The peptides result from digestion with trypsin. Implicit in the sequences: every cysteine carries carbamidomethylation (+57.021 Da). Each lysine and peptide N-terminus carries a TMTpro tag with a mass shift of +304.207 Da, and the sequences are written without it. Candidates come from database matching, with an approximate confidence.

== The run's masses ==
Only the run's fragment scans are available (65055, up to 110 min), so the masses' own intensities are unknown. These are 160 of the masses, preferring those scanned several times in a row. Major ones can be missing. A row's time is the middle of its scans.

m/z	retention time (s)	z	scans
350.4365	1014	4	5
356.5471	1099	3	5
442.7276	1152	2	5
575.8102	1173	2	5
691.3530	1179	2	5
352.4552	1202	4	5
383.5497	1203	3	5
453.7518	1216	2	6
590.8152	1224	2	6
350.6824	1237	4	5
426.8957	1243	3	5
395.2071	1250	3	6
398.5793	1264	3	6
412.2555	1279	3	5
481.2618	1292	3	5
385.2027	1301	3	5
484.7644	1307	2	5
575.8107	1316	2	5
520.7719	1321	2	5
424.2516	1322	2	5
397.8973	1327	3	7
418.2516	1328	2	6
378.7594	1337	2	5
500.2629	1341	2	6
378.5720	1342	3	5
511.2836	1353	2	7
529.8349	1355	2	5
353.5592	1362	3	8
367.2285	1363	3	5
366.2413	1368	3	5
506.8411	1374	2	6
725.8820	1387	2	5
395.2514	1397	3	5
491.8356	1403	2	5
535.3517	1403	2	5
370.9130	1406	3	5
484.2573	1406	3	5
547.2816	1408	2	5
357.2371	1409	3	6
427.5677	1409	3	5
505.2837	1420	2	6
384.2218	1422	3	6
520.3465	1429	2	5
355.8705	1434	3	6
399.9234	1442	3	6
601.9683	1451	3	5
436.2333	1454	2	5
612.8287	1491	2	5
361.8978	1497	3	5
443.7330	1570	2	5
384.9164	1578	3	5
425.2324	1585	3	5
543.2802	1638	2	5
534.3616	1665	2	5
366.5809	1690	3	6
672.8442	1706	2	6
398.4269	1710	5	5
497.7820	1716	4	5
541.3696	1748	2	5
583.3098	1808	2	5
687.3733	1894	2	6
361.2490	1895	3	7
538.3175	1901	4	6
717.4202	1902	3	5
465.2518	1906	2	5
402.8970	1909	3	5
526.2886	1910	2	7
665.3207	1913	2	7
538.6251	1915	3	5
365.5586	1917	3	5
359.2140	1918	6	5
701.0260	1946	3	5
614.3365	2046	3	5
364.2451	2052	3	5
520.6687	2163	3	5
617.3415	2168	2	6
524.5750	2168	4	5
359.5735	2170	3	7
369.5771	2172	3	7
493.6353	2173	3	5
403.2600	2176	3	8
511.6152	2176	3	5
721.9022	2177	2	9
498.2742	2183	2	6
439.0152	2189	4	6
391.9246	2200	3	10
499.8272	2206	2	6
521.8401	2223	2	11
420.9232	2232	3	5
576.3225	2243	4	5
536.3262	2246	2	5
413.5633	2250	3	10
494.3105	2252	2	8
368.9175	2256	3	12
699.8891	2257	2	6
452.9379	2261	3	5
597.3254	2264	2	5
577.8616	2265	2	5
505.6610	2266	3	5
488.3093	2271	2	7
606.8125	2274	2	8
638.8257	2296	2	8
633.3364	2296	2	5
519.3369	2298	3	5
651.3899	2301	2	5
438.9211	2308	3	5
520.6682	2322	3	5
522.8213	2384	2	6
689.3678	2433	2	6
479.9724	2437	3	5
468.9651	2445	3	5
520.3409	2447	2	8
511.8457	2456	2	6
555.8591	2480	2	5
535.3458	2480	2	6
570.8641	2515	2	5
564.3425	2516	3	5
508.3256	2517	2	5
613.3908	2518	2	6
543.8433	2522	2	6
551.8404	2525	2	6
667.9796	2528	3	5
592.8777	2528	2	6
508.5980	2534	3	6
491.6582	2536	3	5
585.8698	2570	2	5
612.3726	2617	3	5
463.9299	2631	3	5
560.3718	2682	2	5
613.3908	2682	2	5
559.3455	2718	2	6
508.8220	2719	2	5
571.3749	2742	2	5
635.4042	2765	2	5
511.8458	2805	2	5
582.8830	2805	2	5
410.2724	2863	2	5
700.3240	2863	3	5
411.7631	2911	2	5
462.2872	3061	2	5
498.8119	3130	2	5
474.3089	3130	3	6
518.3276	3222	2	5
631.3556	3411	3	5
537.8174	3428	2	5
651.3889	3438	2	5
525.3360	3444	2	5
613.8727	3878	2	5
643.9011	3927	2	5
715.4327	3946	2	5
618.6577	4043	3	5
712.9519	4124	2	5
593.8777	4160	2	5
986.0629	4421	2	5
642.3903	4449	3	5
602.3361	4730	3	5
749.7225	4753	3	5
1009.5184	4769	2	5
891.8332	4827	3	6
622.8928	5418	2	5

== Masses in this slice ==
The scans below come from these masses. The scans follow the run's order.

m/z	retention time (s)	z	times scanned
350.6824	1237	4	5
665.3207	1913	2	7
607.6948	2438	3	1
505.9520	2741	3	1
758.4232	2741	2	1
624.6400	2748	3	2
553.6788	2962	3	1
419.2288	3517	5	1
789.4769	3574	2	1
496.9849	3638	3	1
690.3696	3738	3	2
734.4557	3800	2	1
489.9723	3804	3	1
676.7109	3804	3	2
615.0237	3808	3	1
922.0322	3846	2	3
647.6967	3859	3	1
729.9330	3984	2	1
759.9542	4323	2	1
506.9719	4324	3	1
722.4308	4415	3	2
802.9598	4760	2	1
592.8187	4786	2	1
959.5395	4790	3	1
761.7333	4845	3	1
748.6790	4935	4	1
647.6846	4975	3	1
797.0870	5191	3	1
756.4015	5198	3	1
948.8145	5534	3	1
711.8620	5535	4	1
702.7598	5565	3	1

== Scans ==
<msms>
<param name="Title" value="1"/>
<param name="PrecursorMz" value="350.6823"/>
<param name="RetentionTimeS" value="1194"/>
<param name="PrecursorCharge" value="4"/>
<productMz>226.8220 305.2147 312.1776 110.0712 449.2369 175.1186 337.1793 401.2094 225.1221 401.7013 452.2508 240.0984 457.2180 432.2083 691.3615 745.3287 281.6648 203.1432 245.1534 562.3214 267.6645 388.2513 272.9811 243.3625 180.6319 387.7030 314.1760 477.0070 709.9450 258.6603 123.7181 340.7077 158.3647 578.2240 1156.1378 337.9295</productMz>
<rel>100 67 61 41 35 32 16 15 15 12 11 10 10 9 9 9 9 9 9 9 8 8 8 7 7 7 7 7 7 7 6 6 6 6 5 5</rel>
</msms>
Best candidate: M(ox)EQELHHR
Confidence in the match: 99%
Peak annotations: {"110.07": "Imm-H", "175.12": "y1", "225.12": "y3²⁺", "281.66": "y4²⁺", "305.21": "intact tag", "312.18": "y2", "337.18": "y5-H2O²⁺", "401.21": "y6-H2O²⁺", "401.70": "y6-NH3²⁺", "432.21": "y3-NH3", "449.24": "y3", "452.25": "b1", "562.32": "y4", "691.36": "y5"}

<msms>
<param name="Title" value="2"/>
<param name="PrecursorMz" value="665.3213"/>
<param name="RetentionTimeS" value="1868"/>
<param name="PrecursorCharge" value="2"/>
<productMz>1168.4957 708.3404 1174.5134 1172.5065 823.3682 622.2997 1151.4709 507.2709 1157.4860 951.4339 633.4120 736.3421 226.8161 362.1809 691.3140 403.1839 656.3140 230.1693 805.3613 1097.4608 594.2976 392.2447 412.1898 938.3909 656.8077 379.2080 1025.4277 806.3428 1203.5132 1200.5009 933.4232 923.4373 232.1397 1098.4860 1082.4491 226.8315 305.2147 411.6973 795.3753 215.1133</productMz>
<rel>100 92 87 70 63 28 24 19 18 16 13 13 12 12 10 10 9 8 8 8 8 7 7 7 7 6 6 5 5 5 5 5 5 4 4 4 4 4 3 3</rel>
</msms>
Best candidate: SDDNSQFGR
Confidence in the match: 99%
Peak annotations: {"215.11": "y2-NH3", "232.14": "y2", "305.21": "intact tag", "362.18": "y3-NH3", "379.21": "y3", "392.24": "b1", "403.18": "y7-H2O²⁺", "412.19": "y7²⁺", "507.27": "b2", "594.30": "y5", "622.30": "b3", "656.31": "parent-H2O²⁺", "656.81": "parent-NH3²⁺", "691.31": "y6-NH3", "708.34": "y6", "736.34": "b4", "795.38": "a5", "805.36": "b5-H2O", "806.34": "b5-NH3", "823.37": "b5", "923.44": "a6", "933.42": "b6-H2O", "938.39": "y8", "951.43": "b6", "1098.49": "b7"}

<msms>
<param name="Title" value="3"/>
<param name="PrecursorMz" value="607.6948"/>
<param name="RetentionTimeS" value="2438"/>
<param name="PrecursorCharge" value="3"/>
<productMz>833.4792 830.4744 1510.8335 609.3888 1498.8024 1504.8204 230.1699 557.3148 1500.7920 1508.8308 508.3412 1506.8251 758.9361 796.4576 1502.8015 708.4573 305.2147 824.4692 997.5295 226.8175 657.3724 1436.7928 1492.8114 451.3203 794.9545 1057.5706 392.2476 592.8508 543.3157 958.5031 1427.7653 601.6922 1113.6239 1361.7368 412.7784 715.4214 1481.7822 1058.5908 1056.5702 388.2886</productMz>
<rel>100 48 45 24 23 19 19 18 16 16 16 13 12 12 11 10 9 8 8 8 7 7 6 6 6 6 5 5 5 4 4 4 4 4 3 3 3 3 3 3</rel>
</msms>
Best candidate: SKCEVTGK
Confidence in the match: 99%
Peak annotations: {"305.21": "intact tag", "392.25": "b1", "412.78": "b2²⁺", "451.32": "y1", "508.34": "y2", "557.31": "b4²⁺", "601.69": "parent-H2O³⁺", "609.39": "y3", "657.37": "b6²⁺", "708.46": "y4", "715.42": "y7²⁺", "997.53": "y6", "1113.62": "b4"}

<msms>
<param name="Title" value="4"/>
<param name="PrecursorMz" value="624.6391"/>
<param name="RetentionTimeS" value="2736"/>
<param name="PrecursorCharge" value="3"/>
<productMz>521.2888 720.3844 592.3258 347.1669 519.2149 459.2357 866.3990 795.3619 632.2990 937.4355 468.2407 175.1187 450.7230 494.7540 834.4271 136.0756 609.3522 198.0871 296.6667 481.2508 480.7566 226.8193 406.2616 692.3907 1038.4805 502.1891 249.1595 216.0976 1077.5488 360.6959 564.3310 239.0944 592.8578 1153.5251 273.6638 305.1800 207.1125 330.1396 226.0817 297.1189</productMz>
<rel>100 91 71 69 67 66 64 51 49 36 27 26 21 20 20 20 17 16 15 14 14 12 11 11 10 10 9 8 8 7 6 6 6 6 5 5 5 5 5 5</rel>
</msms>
Best candidate: TDAQNTAAYIGN(deam)GDR
Confidence in the match: 99%
Peak annotations: {"136.08": "Imm-Y", "175.12": "y1", "198.09": "internal NT-H2O", "216.10": "internal NT", "330.14": "y3-NH3", "347.17": "y3", "406.26": "b1", "502.19": "y5-NH3", "519.21": "y5", "521.29": "b2", "564.33": "a3", "592.33": "b3", "632.30": "y6", "692.39": "a4", "720.38": "b4", "795.36": "y7", "834.43": "b5", "866.40": "y8", "937.44": "y9", "1038.48": "y10", "1077.55": "b8"}

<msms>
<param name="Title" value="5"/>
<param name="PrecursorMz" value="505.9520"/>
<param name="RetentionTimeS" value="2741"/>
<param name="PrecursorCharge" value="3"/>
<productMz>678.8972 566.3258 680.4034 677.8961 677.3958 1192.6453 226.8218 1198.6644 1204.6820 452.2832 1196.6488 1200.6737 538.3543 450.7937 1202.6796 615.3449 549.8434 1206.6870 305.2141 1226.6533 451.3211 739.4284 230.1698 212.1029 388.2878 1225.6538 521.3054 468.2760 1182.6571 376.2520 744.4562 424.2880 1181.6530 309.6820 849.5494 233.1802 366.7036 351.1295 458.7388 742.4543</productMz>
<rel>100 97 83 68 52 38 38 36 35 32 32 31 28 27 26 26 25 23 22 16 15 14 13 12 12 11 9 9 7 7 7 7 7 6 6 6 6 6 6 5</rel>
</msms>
Best candidate: FNPNSNSK
Confidence in the match: 99%
Peak annotations: {"305.21": "intact tag", "424.29": "a1", "451.32": "y1", "452.28": "b1", "538.35": "y2", "566.33": "b2", "739.43": "y4"}

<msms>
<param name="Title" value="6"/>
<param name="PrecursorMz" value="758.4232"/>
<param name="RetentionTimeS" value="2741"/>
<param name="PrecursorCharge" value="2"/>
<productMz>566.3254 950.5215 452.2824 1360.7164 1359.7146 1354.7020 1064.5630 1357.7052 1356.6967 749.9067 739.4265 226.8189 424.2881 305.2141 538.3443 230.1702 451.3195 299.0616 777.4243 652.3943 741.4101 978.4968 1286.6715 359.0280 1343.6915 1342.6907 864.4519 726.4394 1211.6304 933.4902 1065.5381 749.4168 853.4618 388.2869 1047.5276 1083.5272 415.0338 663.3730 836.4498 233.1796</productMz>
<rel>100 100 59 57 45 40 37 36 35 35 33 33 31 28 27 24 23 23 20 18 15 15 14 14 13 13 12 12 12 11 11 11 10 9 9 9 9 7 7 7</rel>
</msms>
Same neutral mass as scan 5, in a different charge state and at about the same time. Shared peaks include scan 5's b1, b2, y1 and y4.
Best candidate: FNPNSNSK
Confidence in the match: 99%
Peak annotations: {"305.21": "intact tag", "424.29": "a1", "451.32": "y1", "452.28": "b1", "566.33": "b2", "652.39": "y3", "663.37": "b3", "739.43": "y4", "749.42": "parent-H2O²⁺", "749.91": "parent-NH3²⁺", "777.42": "b4", "836.45": "y5-NH3", "853.46": "y5", "864.45": "b5", "933.49": "y6-NH3", "950.52": "y6", "978.50": "b6", "1064.56": "y7"}

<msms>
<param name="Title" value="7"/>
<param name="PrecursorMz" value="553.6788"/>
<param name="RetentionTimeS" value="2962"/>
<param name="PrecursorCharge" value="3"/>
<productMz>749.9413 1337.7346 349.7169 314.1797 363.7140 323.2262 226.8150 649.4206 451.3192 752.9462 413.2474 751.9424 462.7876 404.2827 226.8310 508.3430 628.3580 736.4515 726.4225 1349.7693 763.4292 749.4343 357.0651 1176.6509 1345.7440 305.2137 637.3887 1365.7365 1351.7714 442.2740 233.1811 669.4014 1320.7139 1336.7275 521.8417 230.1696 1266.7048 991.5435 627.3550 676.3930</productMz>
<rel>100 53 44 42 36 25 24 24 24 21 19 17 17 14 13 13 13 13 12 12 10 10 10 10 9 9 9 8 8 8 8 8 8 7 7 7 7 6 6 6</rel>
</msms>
Best candidate: HAGGVVIAPTK isolated at M+1
Confidence in the match: 98%
Peak annotations: {"305.21": "intact tag", "314.18": "b4²⁺", "363.71": "b5²⁺", "413.25": "b6²⁺", "442.27": "b1", "451.32": "y1", "627.36": "b4", "628.36": "b4 iso1", "649.42": "y3", "726.42": "b5"}

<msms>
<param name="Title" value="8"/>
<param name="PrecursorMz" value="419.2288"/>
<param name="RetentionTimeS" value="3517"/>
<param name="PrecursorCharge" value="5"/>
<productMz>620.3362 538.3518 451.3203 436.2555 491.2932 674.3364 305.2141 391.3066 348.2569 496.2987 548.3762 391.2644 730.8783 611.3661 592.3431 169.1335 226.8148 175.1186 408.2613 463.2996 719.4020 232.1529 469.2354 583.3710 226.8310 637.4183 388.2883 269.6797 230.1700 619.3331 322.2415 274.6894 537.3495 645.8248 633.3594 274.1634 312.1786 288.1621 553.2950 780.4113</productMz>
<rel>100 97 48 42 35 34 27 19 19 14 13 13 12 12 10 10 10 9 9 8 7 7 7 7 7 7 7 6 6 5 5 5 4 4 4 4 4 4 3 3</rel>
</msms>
Best candidate: MPVLGADREWHAIHR
Confidence in the match: 99%
Peak annotations: {"175.12": "y1", "305.21": "intact tag", "312.18": "y2", "408.26": "a1", "436.26": "b1", "496.30": "y4", "553.30": "internal PVLGAD", "633.36": "y5", "645.82": "y10²⁺", "674.34": "y11²⁺", "730.88": "y12²⁺", "780.41": "y13²⁺"}

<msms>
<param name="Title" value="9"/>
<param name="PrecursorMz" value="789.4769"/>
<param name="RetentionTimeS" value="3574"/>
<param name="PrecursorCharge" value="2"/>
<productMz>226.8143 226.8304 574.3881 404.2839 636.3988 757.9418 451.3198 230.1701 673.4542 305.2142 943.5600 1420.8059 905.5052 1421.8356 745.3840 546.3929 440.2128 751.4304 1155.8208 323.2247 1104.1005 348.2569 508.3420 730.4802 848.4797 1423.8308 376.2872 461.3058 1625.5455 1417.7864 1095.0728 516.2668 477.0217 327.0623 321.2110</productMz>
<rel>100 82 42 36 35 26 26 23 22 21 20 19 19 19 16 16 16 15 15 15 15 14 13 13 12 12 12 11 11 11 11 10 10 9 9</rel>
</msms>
Best candidate: VGLVGPN(deam)GAGK
Confidence in the match: 99%
Peak annotations: {"305.21": "intact tag", "376.29": "a1", "404.28": "b1", "451.32": "y1", "461.31": "b2", "508.34": "y2", "546.39": "a3", "574.39": "b3", "636.40": "y4", "673.45": "b4", "730.48": "b5", "751.43": "y5", "848.48": "y6", "905.51": "y7"}

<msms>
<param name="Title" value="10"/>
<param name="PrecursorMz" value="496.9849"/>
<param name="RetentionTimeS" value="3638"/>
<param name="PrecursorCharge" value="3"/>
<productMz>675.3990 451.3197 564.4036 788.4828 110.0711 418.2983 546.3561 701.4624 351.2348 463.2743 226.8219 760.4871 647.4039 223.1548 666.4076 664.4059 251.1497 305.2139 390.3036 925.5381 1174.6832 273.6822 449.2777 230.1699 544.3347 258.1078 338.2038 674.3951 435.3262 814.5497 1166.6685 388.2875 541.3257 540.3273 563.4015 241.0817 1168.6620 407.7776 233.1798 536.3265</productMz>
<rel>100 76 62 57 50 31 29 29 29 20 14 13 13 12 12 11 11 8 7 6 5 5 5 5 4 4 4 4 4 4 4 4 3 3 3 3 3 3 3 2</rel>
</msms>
Best candidate: IQEIHIK
Confidence in the match: 99%
Peak annotations: {"110.07": "Imm-H", "223.15": "internal IH-CO", "251.15": "internal IH", "258.11": "internal QE", "305.21": "intact tag", "351.23": "y3²⁺", "390.30": "a1", "407.78": "y4²⁺", "418.30": "b1", "451.32": "y1", "463.27": "b5²⁺", "536.33": "y6²⁺", "546.36": "b2", "564.40": "y2", "647.40": "a3", "675.40": "b3", "701.46": "y3", "760.49": "a4", "788.48": "b4", "814.55": "y4", "925.54": "b5"}

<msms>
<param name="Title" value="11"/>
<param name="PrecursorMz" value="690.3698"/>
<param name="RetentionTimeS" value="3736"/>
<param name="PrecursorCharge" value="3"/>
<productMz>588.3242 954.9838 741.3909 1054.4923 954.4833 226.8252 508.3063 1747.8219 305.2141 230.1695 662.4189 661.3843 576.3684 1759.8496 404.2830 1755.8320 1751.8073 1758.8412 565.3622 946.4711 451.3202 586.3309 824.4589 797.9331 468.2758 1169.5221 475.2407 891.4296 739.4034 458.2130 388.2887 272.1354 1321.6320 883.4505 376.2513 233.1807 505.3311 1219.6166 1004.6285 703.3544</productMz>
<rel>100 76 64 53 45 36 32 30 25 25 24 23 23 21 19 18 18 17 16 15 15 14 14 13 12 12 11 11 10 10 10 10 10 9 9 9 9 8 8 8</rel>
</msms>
Best candidate: YKDYSTDIWNR
Confidence in the match: 99%
Peak annotations: {"272.14": "y2-NH3", "305.21": "intact tag", "458.21": "y3-NH3", "468.28": "b1", "475.24": "y3", "508.31": "b3²⁺", "588.32": "y4", "703.35": "y5", "741.39": "b7²⁺", "797.93": "b8²⁺", "891.43": "y7", "1054.49": "y8", "1169.52": "y9"}

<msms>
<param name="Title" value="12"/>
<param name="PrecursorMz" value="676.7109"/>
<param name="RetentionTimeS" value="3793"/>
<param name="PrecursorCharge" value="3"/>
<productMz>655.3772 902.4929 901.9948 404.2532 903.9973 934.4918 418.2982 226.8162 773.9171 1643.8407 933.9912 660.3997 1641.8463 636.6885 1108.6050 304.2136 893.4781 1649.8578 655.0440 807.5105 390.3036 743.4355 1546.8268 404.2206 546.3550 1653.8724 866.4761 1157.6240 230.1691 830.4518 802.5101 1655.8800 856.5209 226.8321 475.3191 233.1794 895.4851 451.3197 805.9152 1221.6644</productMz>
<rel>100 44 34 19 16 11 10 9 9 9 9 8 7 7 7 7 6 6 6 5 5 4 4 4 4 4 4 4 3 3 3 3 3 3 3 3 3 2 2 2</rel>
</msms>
Best candidate: IGANM(ox)IWDAEKR
Confidence in the match: 99%
Peak annotations: {"304.21": "y2²⁺", "390.30": "a1", "404.25": "y4²⁺", "418.30": "b1", "475.32": "b2", "546.36": "b3", "655.38": "parent-CH4SO³⁺", "660.40": "b4", "743.44": "b5-CH4SO", "773.92": "y11-CH4SO²⁺", "805.92": "y11²⁺", "856.52": "b6-CH4SO", "1108.61": "y6", "1157.62": "b8-CH4SO", "1546.83": "y11-CH4SO"}

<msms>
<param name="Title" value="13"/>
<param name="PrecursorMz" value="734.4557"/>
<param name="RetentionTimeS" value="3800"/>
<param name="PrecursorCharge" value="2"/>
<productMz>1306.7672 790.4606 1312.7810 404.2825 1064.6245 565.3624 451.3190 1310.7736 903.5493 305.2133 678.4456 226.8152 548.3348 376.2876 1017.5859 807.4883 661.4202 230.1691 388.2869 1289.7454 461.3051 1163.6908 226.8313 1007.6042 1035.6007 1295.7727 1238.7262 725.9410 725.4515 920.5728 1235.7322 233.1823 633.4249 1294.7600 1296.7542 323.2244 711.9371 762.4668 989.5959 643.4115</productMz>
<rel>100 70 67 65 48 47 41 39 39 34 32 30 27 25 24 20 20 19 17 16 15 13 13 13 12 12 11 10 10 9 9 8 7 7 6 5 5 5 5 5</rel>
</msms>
Best candidate: VGSLEINK
Confidence in the match: 99%
Peak annotations: {"305.21": "intact tag", "376.29": "a1", "404.28": "b1", "451.32": "y1", "461.31": "b2", "548.33": "b3", "565.36": "y2", "633.42": "a4", "643.41": "b4-H2O", "661.42": "b4", "678.45": "y3", "725.45": "parent-H2O²⁺", "725.94": "parent-NH3²⁺", "762.47": "a5", "790.46": "b5", "807.49": "y4", "903.55": "b6", "920.57": "y5", "989.60": "y6-H2O", "1007.60": "y6", "1017.59": "b7", "1064.62": "y7"}

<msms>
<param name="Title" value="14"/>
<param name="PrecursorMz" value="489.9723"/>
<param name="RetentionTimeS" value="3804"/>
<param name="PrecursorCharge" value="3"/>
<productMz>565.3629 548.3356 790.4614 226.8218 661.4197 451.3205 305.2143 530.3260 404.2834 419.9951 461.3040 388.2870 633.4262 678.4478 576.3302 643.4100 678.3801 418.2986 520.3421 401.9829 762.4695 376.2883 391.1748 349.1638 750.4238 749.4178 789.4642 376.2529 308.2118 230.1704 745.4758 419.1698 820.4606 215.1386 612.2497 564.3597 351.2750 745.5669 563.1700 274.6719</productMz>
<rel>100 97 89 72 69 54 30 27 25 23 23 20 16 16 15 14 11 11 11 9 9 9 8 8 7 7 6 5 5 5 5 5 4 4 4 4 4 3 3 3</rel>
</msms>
The same neutral mass as scan 13, in a different charge state and at about the same time. The peaks in common include scan 13's b1, b2, b3, b4, b5, y1, y2 and y3.
Best candidate: VGSLEINK
Confidence in the match: 99%
Peak annotations: {"274.67": "y2-NH3²⁺", "305.21": "intact tag", "376.29": "a1", "404.28": "b1", "451.32": "y1", "461.30": "b2", "520.34": "a3", "530.33": "b3-H2O", "548.34": "b3", "565.36": "y2", "633.43": "a4", "643.41": "b4-H2O", "661.42": "b4", "678.45": "y3", "762.47": "a5", "790.46": "b5"}

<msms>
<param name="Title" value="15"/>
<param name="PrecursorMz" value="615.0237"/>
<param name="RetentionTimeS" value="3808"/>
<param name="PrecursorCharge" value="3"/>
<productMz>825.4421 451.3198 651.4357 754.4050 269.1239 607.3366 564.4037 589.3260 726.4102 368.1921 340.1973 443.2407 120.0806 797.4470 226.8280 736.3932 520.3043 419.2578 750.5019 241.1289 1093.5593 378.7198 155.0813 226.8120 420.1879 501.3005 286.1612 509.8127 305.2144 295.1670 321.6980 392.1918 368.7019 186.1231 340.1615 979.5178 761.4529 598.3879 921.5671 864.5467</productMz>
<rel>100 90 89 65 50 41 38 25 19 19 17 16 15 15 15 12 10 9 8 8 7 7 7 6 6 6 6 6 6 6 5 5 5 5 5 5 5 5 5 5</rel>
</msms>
Best candidate: NTSFAPGNVSIK
Confidence in the match: 99%
Peak annotations: {"120.08": "Imm-F", "155.08": "internal PG", "269.12": "internal PGN", "305.21": "intact tag", "340.16": "internal APGN", "368.19": "internal PGNV", "419.26": "b1", "451.32": "y1", "501.30": "y7-NH3²⁺", "509.81": "y7²⁺", "520.30": "b2", "564.40": "y2", "589.33": "b3-H2O", "607.34": "b3", "651.44": "y3", "726.41": "a4", "736.39": "b4-H2O", "750.50": "y4", "754.41": "b4", "797.45": "a5", "825.44": "b5", "864.55": "y5", "921.57": "y6", "979.52": "b7", "1093.56": "b8"}

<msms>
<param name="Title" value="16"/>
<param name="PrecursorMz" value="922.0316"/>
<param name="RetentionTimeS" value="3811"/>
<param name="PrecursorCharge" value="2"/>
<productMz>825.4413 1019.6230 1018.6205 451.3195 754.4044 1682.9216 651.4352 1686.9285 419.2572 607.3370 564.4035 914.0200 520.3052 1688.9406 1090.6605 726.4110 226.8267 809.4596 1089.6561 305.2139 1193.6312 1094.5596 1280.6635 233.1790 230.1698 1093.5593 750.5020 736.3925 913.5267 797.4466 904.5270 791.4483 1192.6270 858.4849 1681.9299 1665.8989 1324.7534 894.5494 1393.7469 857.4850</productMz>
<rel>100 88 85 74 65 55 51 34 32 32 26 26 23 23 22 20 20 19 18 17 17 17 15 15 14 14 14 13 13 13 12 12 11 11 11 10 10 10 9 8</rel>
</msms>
Same neutral mass as scan 15, in a different charge state and at about the same time. Shared peaks include that scan's b3, b4, b5, b8, y1, y2, y3 and y4.
Best candidate: NTSFAPGNVSIK
Confidence in the match: 99%
Peak annotations: {"305.21": "intact tag", "419.26": "b1", "451.32": "y1", "520.31": "b2", "564.40": "y2", "607.34": "b3", "651.44": "y3", "726.41": "a4", "736.39": "b4-H2O", "750.50": "y4", "754.40": "b4", "797.45": "a5", "825.44": "b5", "1018.62": "y7", "1019.62": "y7 iso1", "1089.66": "y8", "1090.66": "y8 iso1", "1093.56": "b8", "1094.56": "b8 iso1", "1192.63": "b9"}

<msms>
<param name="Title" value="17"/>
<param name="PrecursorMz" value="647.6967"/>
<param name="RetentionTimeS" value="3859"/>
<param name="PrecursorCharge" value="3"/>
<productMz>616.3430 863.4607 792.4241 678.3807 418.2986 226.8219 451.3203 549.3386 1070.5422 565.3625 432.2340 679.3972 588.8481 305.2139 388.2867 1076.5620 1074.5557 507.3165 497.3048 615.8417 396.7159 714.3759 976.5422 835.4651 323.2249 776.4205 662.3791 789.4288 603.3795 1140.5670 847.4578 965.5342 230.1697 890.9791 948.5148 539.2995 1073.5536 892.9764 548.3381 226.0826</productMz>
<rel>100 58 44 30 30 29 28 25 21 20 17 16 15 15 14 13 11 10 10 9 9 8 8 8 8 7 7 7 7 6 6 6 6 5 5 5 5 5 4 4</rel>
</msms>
Best candidate: IMENALTANNNK
Confidence in the match: 99%
Peak annotations: {"305.21": "intact tag", "418.30": "b1", "451.32": "y1", "548.34": "y2-NH3", "549.34": "b2", "565.36": "y2", "662.38": "y3-NH3", "678.38": "b3", "776.42": "y4-NH3", "792.42": "b4", "835.47": "a5", "847.46": "y5-NH3", "863.46": "b5", "948.51": "y6-NH3", "965.53": "y6", "976.54": "b6"}

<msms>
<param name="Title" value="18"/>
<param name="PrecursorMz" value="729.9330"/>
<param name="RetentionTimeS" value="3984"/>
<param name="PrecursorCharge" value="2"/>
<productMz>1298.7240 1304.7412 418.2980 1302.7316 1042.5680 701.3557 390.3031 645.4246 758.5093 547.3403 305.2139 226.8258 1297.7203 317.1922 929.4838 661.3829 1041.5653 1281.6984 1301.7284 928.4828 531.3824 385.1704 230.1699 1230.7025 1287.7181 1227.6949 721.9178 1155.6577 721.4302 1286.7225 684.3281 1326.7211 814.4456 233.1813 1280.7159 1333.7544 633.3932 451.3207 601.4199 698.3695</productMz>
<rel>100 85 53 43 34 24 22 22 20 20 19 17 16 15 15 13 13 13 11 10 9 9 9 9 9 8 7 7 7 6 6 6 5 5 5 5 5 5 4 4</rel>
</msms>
Best candidate: IINIPSAEAAR
Confidence in the match: 99%
Peak annotations: {"305.21": "intact tag", "317.19": "y3", "385.17": "internal PSAE", "390.30": "a1", "418.30": "b1", "531.38": "b2", "645.42": "b3", "684.33": "y7-NH3", "701.36": "y7", "758.51": "b4", "814.45": "y8", "928.48": "y9", "1041.57": "y10"}

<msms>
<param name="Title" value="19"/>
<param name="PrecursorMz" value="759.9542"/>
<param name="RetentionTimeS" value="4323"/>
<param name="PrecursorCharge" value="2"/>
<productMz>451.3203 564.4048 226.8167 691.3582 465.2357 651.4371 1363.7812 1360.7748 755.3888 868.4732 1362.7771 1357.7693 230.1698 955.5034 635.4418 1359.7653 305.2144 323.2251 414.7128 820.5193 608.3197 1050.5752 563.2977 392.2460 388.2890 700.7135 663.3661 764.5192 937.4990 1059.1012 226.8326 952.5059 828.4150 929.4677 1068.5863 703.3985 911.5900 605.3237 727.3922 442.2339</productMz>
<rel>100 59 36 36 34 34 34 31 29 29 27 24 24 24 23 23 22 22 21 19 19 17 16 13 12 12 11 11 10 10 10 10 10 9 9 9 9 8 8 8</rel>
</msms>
Best candidate: SSEFLSLK
Confidence in the match: 99%
Peak annotations: {"305.21": "intact tag", "392.25": "b1", "451.32": "y1", "564.40": "y2", "608.32": "b3", "651.44": "y3", "727.39": "a4", "755.39": "b4", "764.52": "y4", "868.47": "b5", "911.59": "y5", "937.50": "b6-H2O", "955.50": "b6", "1050.58": "b7-H2O", "1068.59": "b7"}

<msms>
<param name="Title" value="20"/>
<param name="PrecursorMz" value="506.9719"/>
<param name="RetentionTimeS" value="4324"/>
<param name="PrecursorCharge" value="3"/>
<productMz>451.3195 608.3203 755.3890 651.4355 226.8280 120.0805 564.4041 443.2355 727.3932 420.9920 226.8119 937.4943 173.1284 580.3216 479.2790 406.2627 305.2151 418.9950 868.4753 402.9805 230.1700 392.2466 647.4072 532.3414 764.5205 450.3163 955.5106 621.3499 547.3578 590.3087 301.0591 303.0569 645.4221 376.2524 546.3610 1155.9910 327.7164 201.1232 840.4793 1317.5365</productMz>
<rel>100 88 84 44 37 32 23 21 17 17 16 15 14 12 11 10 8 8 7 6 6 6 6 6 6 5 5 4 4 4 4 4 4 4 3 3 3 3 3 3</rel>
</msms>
Same neutral mass as scan 19, at another charge and at about the same time. Shared peaks include that scan's b3, b4, b5, b6, y1, y2, y3 and y4.
Best candidate: SSEFLSLK
Confidence in the match: 99%
Peak annotations: {"120.08": "Imm-F", "173.13": "internal LS-CO", "201.12": "internal LS", "305.22": "intact tag", "392.25": "b1", "451.32": "y1", "479.28": "b2", "564.40": "y2", "580.32": "a3", "590.31": "b3-H2O", "608.32": "b3", "651.44": "y3", "727.39": "a4", "755.39": "b4", "764.52": "y4", "840.48": "a5", "868.48": "b5", "937.49": "b6-H2O", "955.51": "b6"}

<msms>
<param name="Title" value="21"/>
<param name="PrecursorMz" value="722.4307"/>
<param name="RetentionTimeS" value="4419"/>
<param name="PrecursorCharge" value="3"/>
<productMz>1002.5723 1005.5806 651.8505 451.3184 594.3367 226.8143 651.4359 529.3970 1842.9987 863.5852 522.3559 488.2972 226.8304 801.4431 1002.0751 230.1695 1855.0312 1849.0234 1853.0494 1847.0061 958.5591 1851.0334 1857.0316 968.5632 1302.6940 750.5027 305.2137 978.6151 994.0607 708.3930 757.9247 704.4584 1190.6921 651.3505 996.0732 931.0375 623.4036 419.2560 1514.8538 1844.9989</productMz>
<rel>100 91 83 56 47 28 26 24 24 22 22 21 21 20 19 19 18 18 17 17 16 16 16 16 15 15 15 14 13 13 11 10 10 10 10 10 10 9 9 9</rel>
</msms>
Best candidate: NISSLRPDDIVSIK
Confidence in the match: 99%
Peak annotations: {"305.21": "intact tag", "419.26": "b1", "451.32": "y1", "488.30": "b6²⁺", "594.34": "b8²⁺", "651.44": "y3", "651.85": "b9²⁺", "708.39": "b10²⁺", "750.50": "y4", "757.92": "b11²⁺", "801.44": "b12²⁺", "863.59": "y5", "958.56": "b6-NH3", "978.62": "y6", "1190.69": "y8", "1302.69": "b9", "1514.85": "b11"}

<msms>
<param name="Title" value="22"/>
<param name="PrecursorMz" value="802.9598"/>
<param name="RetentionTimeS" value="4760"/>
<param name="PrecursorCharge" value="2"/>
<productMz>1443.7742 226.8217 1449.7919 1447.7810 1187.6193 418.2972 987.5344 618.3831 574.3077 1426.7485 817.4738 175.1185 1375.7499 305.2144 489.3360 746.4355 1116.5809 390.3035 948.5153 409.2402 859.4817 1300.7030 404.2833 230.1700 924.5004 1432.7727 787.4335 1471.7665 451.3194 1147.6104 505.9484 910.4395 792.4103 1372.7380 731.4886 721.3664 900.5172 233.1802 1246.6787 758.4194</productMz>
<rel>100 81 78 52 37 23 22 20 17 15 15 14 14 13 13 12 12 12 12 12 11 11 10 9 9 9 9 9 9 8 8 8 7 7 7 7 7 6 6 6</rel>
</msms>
Best candidate: LAEQAMQAVIAR
Confidence in the match: 99%
Peak annotations: {"175.12": "y1", "305.21": "intact tag", "390.30": "a1", "418.30": "b1", "489.34": "b2", "618.38": "b3", "746.44": "b4", "817.47": "b5", "859.48": "y8", "948.52": "b6", "987.53": "y9", "1116.58": "y10", "1147.61": "b8", "1187.62": "y11", "1246.68": "b9"}

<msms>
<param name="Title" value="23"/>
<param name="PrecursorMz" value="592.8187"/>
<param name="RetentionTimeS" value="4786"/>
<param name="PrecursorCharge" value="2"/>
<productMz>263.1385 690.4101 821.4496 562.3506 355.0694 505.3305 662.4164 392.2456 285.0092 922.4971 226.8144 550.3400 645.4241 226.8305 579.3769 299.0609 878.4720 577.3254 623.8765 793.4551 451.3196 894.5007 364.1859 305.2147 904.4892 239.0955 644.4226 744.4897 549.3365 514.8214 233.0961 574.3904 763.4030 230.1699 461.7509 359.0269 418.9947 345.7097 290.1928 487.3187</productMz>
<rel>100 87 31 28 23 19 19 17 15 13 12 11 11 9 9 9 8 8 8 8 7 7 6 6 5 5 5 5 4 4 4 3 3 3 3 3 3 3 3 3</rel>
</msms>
Best candidate: SLGQMTPF
Confidence in the match: 99%
Peak annotations: {"233.10": "internal MT", "263.14": "y2", "305.21": "intact tag", "364.19": "y3", "392.25": "b1", "487.32": "b2-H2O", "505.33": "b2", "562.35": "b3", "662.42": "a4", "690.41": "b4", "793.46": "a5", "821.45": "b5", "894.50": "a6", "904.49": "b6-H2O", "922.50": "b6"}

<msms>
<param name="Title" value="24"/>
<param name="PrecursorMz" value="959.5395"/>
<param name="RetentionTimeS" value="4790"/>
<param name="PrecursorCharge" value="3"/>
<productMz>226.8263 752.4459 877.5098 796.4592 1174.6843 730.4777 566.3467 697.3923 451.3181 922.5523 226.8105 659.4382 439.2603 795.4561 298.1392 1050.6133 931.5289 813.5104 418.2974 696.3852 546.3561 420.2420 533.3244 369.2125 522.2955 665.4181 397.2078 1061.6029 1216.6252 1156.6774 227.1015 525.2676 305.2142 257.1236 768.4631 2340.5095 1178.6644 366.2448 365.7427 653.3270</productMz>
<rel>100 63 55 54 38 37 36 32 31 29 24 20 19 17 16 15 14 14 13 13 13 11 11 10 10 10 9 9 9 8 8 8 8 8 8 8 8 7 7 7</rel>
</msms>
Best candidate: LQLAM(ox)PSLPEAVQQQGISVDK
Confidence in the match: 99%
Peak annotations: {"227.10": "internal PE", "257.12": "internal QQ", "298.14": "internal PEA", "305.21": "intact tag", "397.21": "internal PEAV", "418.30": "b1", "451.32": "y1", "525.27": "internal PEAVQ", "546.36": "b2", "566.35": "y2", "653.33": "internal PEAVQQ", "659.44": "b3", "665.42": "y3", "730.48": "b4", "752.45": "y4", "813.51": "b5-CH4SO", "877.51": "b5", "922.55": "y6", "1050.61": "y7", "1061.60": "b7", "1156.68": "b8-H2O", "1174.68": "b8", "1178.66": "y8"}

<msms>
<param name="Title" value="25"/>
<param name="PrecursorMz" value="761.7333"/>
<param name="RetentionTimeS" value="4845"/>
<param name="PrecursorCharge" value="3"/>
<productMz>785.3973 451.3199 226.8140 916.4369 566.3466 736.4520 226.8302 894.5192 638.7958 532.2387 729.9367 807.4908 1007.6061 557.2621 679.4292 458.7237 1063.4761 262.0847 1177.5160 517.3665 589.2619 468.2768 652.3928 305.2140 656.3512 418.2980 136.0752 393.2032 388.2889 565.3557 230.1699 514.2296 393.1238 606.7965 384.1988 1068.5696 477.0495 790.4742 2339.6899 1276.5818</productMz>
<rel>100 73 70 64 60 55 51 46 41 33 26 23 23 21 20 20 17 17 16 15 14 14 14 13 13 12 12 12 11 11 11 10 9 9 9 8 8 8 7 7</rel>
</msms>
Best candidate: YSTEMM(ox)NVISAGLDK
Confidence in the match: 99%
Peak annotations: {"136.08": "Imm-Y", "262.08": "internal M(ox)N", "305.21": "intact tag", "393.12": "internal MM(ox)N", "451.32": "y1", "468.28": "b1", "566.35": "y2", "656.35": "b3", "679.43": "y3", "736.45": "y4", "785.40": "b4", "807.49": "y5", "894.52": "y6", "916.44": "b5", "1007.61": "y7", "1063.48": "b6", "1177.52": "b7", "1276.58": "b8"}

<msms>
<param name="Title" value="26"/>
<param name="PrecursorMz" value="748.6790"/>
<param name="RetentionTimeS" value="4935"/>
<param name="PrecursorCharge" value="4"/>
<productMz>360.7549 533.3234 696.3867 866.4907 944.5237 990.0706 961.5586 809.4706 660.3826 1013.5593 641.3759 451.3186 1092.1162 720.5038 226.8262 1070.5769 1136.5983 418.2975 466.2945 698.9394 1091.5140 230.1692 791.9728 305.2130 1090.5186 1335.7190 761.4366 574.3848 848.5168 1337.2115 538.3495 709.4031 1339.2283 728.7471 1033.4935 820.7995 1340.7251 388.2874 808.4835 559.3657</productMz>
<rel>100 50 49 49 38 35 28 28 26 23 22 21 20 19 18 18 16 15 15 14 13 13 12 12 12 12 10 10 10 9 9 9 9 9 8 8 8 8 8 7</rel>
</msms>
Best candidate: LDYLGFGPELADKEDLRK
Confidence in the match: 99%
Peak annotations: {"305.21": "intact tag", "360.75": "y3²⁺", "418.30": "b1", "451.32": "y1", "466.29": "y6³⁺", "533.32": "b2", "641.38": "y11³⁺", "660.38": "y12³⁺", "696.39": "b3", "698.94": "y6²⁺", "709.40": "y13³⁺", "720.50": "y3", "791.97": "y8²⁺", "809.47": "b4", "848.52": "y9²⁺", "866.49": "b5", "961.56": "y11²⁺", "990.07": "y12²⁺", "1013.56": "b6", "1070.58": "b7", "1092.12": "y14²⁺", "1136.60": "b15²⁺"}

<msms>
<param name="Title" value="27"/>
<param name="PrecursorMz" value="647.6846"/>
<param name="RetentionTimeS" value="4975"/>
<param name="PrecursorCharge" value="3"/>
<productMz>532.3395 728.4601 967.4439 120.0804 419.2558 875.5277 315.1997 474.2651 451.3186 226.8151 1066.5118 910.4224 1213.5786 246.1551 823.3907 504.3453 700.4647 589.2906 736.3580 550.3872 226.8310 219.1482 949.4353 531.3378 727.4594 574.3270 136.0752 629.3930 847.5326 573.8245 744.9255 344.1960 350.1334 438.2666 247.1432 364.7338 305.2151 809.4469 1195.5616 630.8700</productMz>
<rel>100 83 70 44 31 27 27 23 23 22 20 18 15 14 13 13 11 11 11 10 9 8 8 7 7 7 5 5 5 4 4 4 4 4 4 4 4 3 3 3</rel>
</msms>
Best candidate: NIPVFVGSSFDVEAR
Confidence in the match: 99%
Peak annotations: {"120.08": "Imm-F", "219.15": "internal VF-CO", "246.16": "y2", "247.14": "internal VF", "305.22": "intact tag", "344.20": "internal PVF", "350.13": "internal SFD", "419.26": "b1", "474.27": "y4", "504.35": "a2", "532.34": "b2", "589.29": "y5", "629.39": "b3", "700.46": "a4", "728.46": "b4", "736.36": "y6", "823.39": "y7", "847.53": "a5", "875.53": "b5", "910.42": "y8", "949.44": "y9-H2O", "967.44": "y9", "1066.51": "y10", "1195.56": "y11-H2O", "1213.58": "y11"}

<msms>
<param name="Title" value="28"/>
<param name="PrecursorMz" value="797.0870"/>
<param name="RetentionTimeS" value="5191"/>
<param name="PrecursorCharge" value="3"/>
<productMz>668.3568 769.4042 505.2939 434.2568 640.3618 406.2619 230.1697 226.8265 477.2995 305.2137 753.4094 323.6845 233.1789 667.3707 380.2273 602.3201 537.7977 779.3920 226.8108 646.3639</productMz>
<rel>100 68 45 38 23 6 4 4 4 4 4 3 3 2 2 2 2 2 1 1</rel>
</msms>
Best candidate: GFHLVTDEILNQLADM(ox)PR
Confidence in the match: 60%
Not ruled out: something unlisted, probability 40%
Peak annotations: {"305.21": "intact tag", "323.68": "b3²⁺", "380.23": "b4²⁺", "537.80": "b7²⁺", "602.32": "b8²⁺", "646.36": "b3"}

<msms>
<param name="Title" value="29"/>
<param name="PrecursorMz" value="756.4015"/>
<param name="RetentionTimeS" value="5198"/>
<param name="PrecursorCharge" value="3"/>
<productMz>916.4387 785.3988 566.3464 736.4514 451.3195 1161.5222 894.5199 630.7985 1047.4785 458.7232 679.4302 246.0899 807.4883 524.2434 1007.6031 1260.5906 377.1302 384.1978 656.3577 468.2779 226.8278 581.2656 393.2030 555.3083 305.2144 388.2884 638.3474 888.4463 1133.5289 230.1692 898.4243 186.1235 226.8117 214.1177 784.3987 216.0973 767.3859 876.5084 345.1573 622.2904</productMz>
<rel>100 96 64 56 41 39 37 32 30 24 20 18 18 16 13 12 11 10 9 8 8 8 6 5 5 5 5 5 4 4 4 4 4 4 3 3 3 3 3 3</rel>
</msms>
Compared with scan 25, this peptide measures about 16.00 Da lighter. Shared peaks include scan 25's b5, y1, y2, y3, y4, y5, y6 and y7. Shifted by that mass: that scan's b6 to 1047.48, b7 to 1161.52, b8 to 1260.59.
Best candidate: YSTEMMNVISAGLDK
Confidence in the match: 99%
Peak annotations: {"186.12": "internal NV-CO", "214.12": "internal NV", "216.10": "internal SAG", "246.09": "internal MN", "305.21": "intact tag", "345.16": "internal MNV", "377.13": "internal MMN", "451.32": "y1", "468.28": "b1", "555.31": "b2", "566.35": "y2", "638.35": "b3-H2O", "656.36": "b3", "679.43": "y3", "736.45": "y4", "767.39": "b4-H2O", "785.40": "b4", "807.49": "y5", "876.51": "y6-H2O", "888.45": "a5", "894.52": "y6", "898.42": "b5-H2O", "916.44": "b5", "1007.60": "y7", "1047.48": "b6", "1133.53": "a7", "1161.52": "b7", "1260.59": "b8"}

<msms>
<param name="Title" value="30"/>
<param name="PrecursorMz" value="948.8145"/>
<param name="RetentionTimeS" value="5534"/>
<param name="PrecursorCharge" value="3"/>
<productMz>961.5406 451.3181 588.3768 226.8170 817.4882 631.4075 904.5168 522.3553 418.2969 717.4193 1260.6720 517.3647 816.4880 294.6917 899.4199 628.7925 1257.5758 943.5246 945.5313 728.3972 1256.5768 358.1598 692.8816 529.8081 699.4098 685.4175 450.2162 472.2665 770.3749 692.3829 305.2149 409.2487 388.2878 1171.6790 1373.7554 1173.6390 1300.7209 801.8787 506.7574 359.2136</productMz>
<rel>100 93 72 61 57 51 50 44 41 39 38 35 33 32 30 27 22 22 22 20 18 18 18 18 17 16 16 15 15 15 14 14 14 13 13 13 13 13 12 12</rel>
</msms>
Best candidate: M(ox)GNFELEDLMTSALTDAYAK
Confidence in the match: 90%
Peak annotations: {"305.21": "intact tag", "451.32": "y1", "522.36": "y2", "685.42": "y3", "770.37": "b4", "899.42": "b5", "1256.58": "b8", "1257.58": "b8 iso1"}

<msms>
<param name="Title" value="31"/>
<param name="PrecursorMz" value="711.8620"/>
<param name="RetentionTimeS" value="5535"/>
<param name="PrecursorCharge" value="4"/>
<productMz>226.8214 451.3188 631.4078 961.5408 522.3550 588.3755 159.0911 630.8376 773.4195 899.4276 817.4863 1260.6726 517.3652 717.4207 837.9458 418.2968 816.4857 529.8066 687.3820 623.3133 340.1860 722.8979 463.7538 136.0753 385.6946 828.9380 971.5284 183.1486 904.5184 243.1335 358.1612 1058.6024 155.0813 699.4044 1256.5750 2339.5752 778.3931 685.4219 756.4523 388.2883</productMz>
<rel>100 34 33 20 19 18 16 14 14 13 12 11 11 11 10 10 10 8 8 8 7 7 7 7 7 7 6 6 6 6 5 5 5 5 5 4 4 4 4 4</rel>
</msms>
Same neutral mass as scan 30, at another charge and at about the same time. The peaks in common include scan 30's b5, b8, y1, y2 and y3.
Best candidate: M(ox)GNFELEDLMTSALTDAYAK
Confidence in the match: 90%
Peak annotations: {"136.08": "Imm-Y", "451.32": "y1", "522.36": "y2", "623.31": "b3", "685.42": "y3", "756.45": "y4", "899.43": "b5", "1256.58": "b8"}
Another precursor seems to contribute: LVNWSGPLETAISDLEVEHK (4+, m/z 712.14): b2 517.37, y2 588.38, b3 631.41, y3 717.42, y4 816.49, b4 817.49, b5 904.52, b6 961.54, y8 1260.67

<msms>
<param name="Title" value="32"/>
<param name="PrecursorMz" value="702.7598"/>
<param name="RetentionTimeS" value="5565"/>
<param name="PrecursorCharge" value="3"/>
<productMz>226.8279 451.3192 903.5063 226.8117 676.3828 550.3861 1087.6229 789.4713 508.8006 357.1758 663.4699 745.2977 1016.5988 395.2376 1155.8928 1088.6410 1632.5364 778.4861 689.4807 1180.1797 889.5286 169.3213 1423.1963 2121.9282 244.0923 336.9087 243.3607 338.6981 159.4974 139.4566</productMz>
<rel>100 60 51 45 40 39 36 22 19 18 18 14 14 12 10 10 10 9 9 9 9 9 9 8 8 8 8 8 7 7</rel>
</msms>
Best candidate: IEEINLAIQDLVK
Confidence in the match: 99%
Peak annotations: {"244.09": "internal QD", "357.18": "internal EIN", "451.32": "y1", "550.39": "y2", "663.47": "y3", "676.38": "b3", "778.49": "y4", "789.47": "b4", "889.53": "y5-NH3", "903.51": "b5", "1016.60": "b6", "1087.62": "b7"}

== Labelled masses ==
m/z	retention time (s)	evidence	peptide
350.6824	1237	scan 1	M(ox)EQELHHR
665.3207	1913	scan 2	SDDNSQFGR
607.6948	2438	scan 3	SKCEVTGK
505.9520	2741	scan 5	FNPNSNSK
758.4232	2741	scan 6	FNPNSNSK
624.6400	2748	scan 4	TDAQNTAAYIGN(deam)GDR
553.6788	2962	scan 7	HAGGVVIAPTK isolated at M+1
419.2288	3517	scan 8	MPVLGADREWHAIHR
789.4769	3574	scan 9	VGLVGPN(deam)GAGK
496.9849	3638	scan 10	IQEIHIK
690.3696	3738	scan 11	YKDYSTDIWNR
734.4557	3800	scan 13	VGSLEINK
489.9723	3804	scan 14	VGSLEINK
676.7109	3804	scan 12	IGANM(ox)IWDAEKR
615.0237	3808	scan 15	NTSFAPGNVSIK
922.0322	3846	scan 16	NTSFAPGNVSIK
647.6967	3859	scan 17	IMENALTANNNK
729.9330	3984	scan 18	IINIPSAEAAR
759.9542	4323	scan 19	SSEFLSLK
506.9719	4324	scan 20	SSEFLSLK
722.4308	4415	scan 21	NISSLRPDDIVSIK
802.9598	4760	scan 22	LAEQAMQAVIAR
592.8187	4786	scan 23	SLGQMTPF
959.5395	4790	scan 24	LQLAM(ox)PSLPEAVQQQGISVDK
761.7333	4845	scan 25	YSTEMM(ox)NVISAGLDK
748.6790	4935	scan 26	LDYLGFGPELADKEDLRK
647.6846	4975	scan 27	NIPVFVGSSFDVEAR
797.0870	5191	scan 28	GFHLVTDEILNQLADM(ox)PR (uncertain)
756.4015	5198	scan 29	YSTEMMNVISAGLDK
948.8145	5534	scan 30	M(ox)GNFELEDLMTSALTDAYAK
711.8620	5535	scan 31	M(ox)GNFELEDLMTSALTDAYAK
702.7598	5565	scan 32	IEEINLAIQDLVK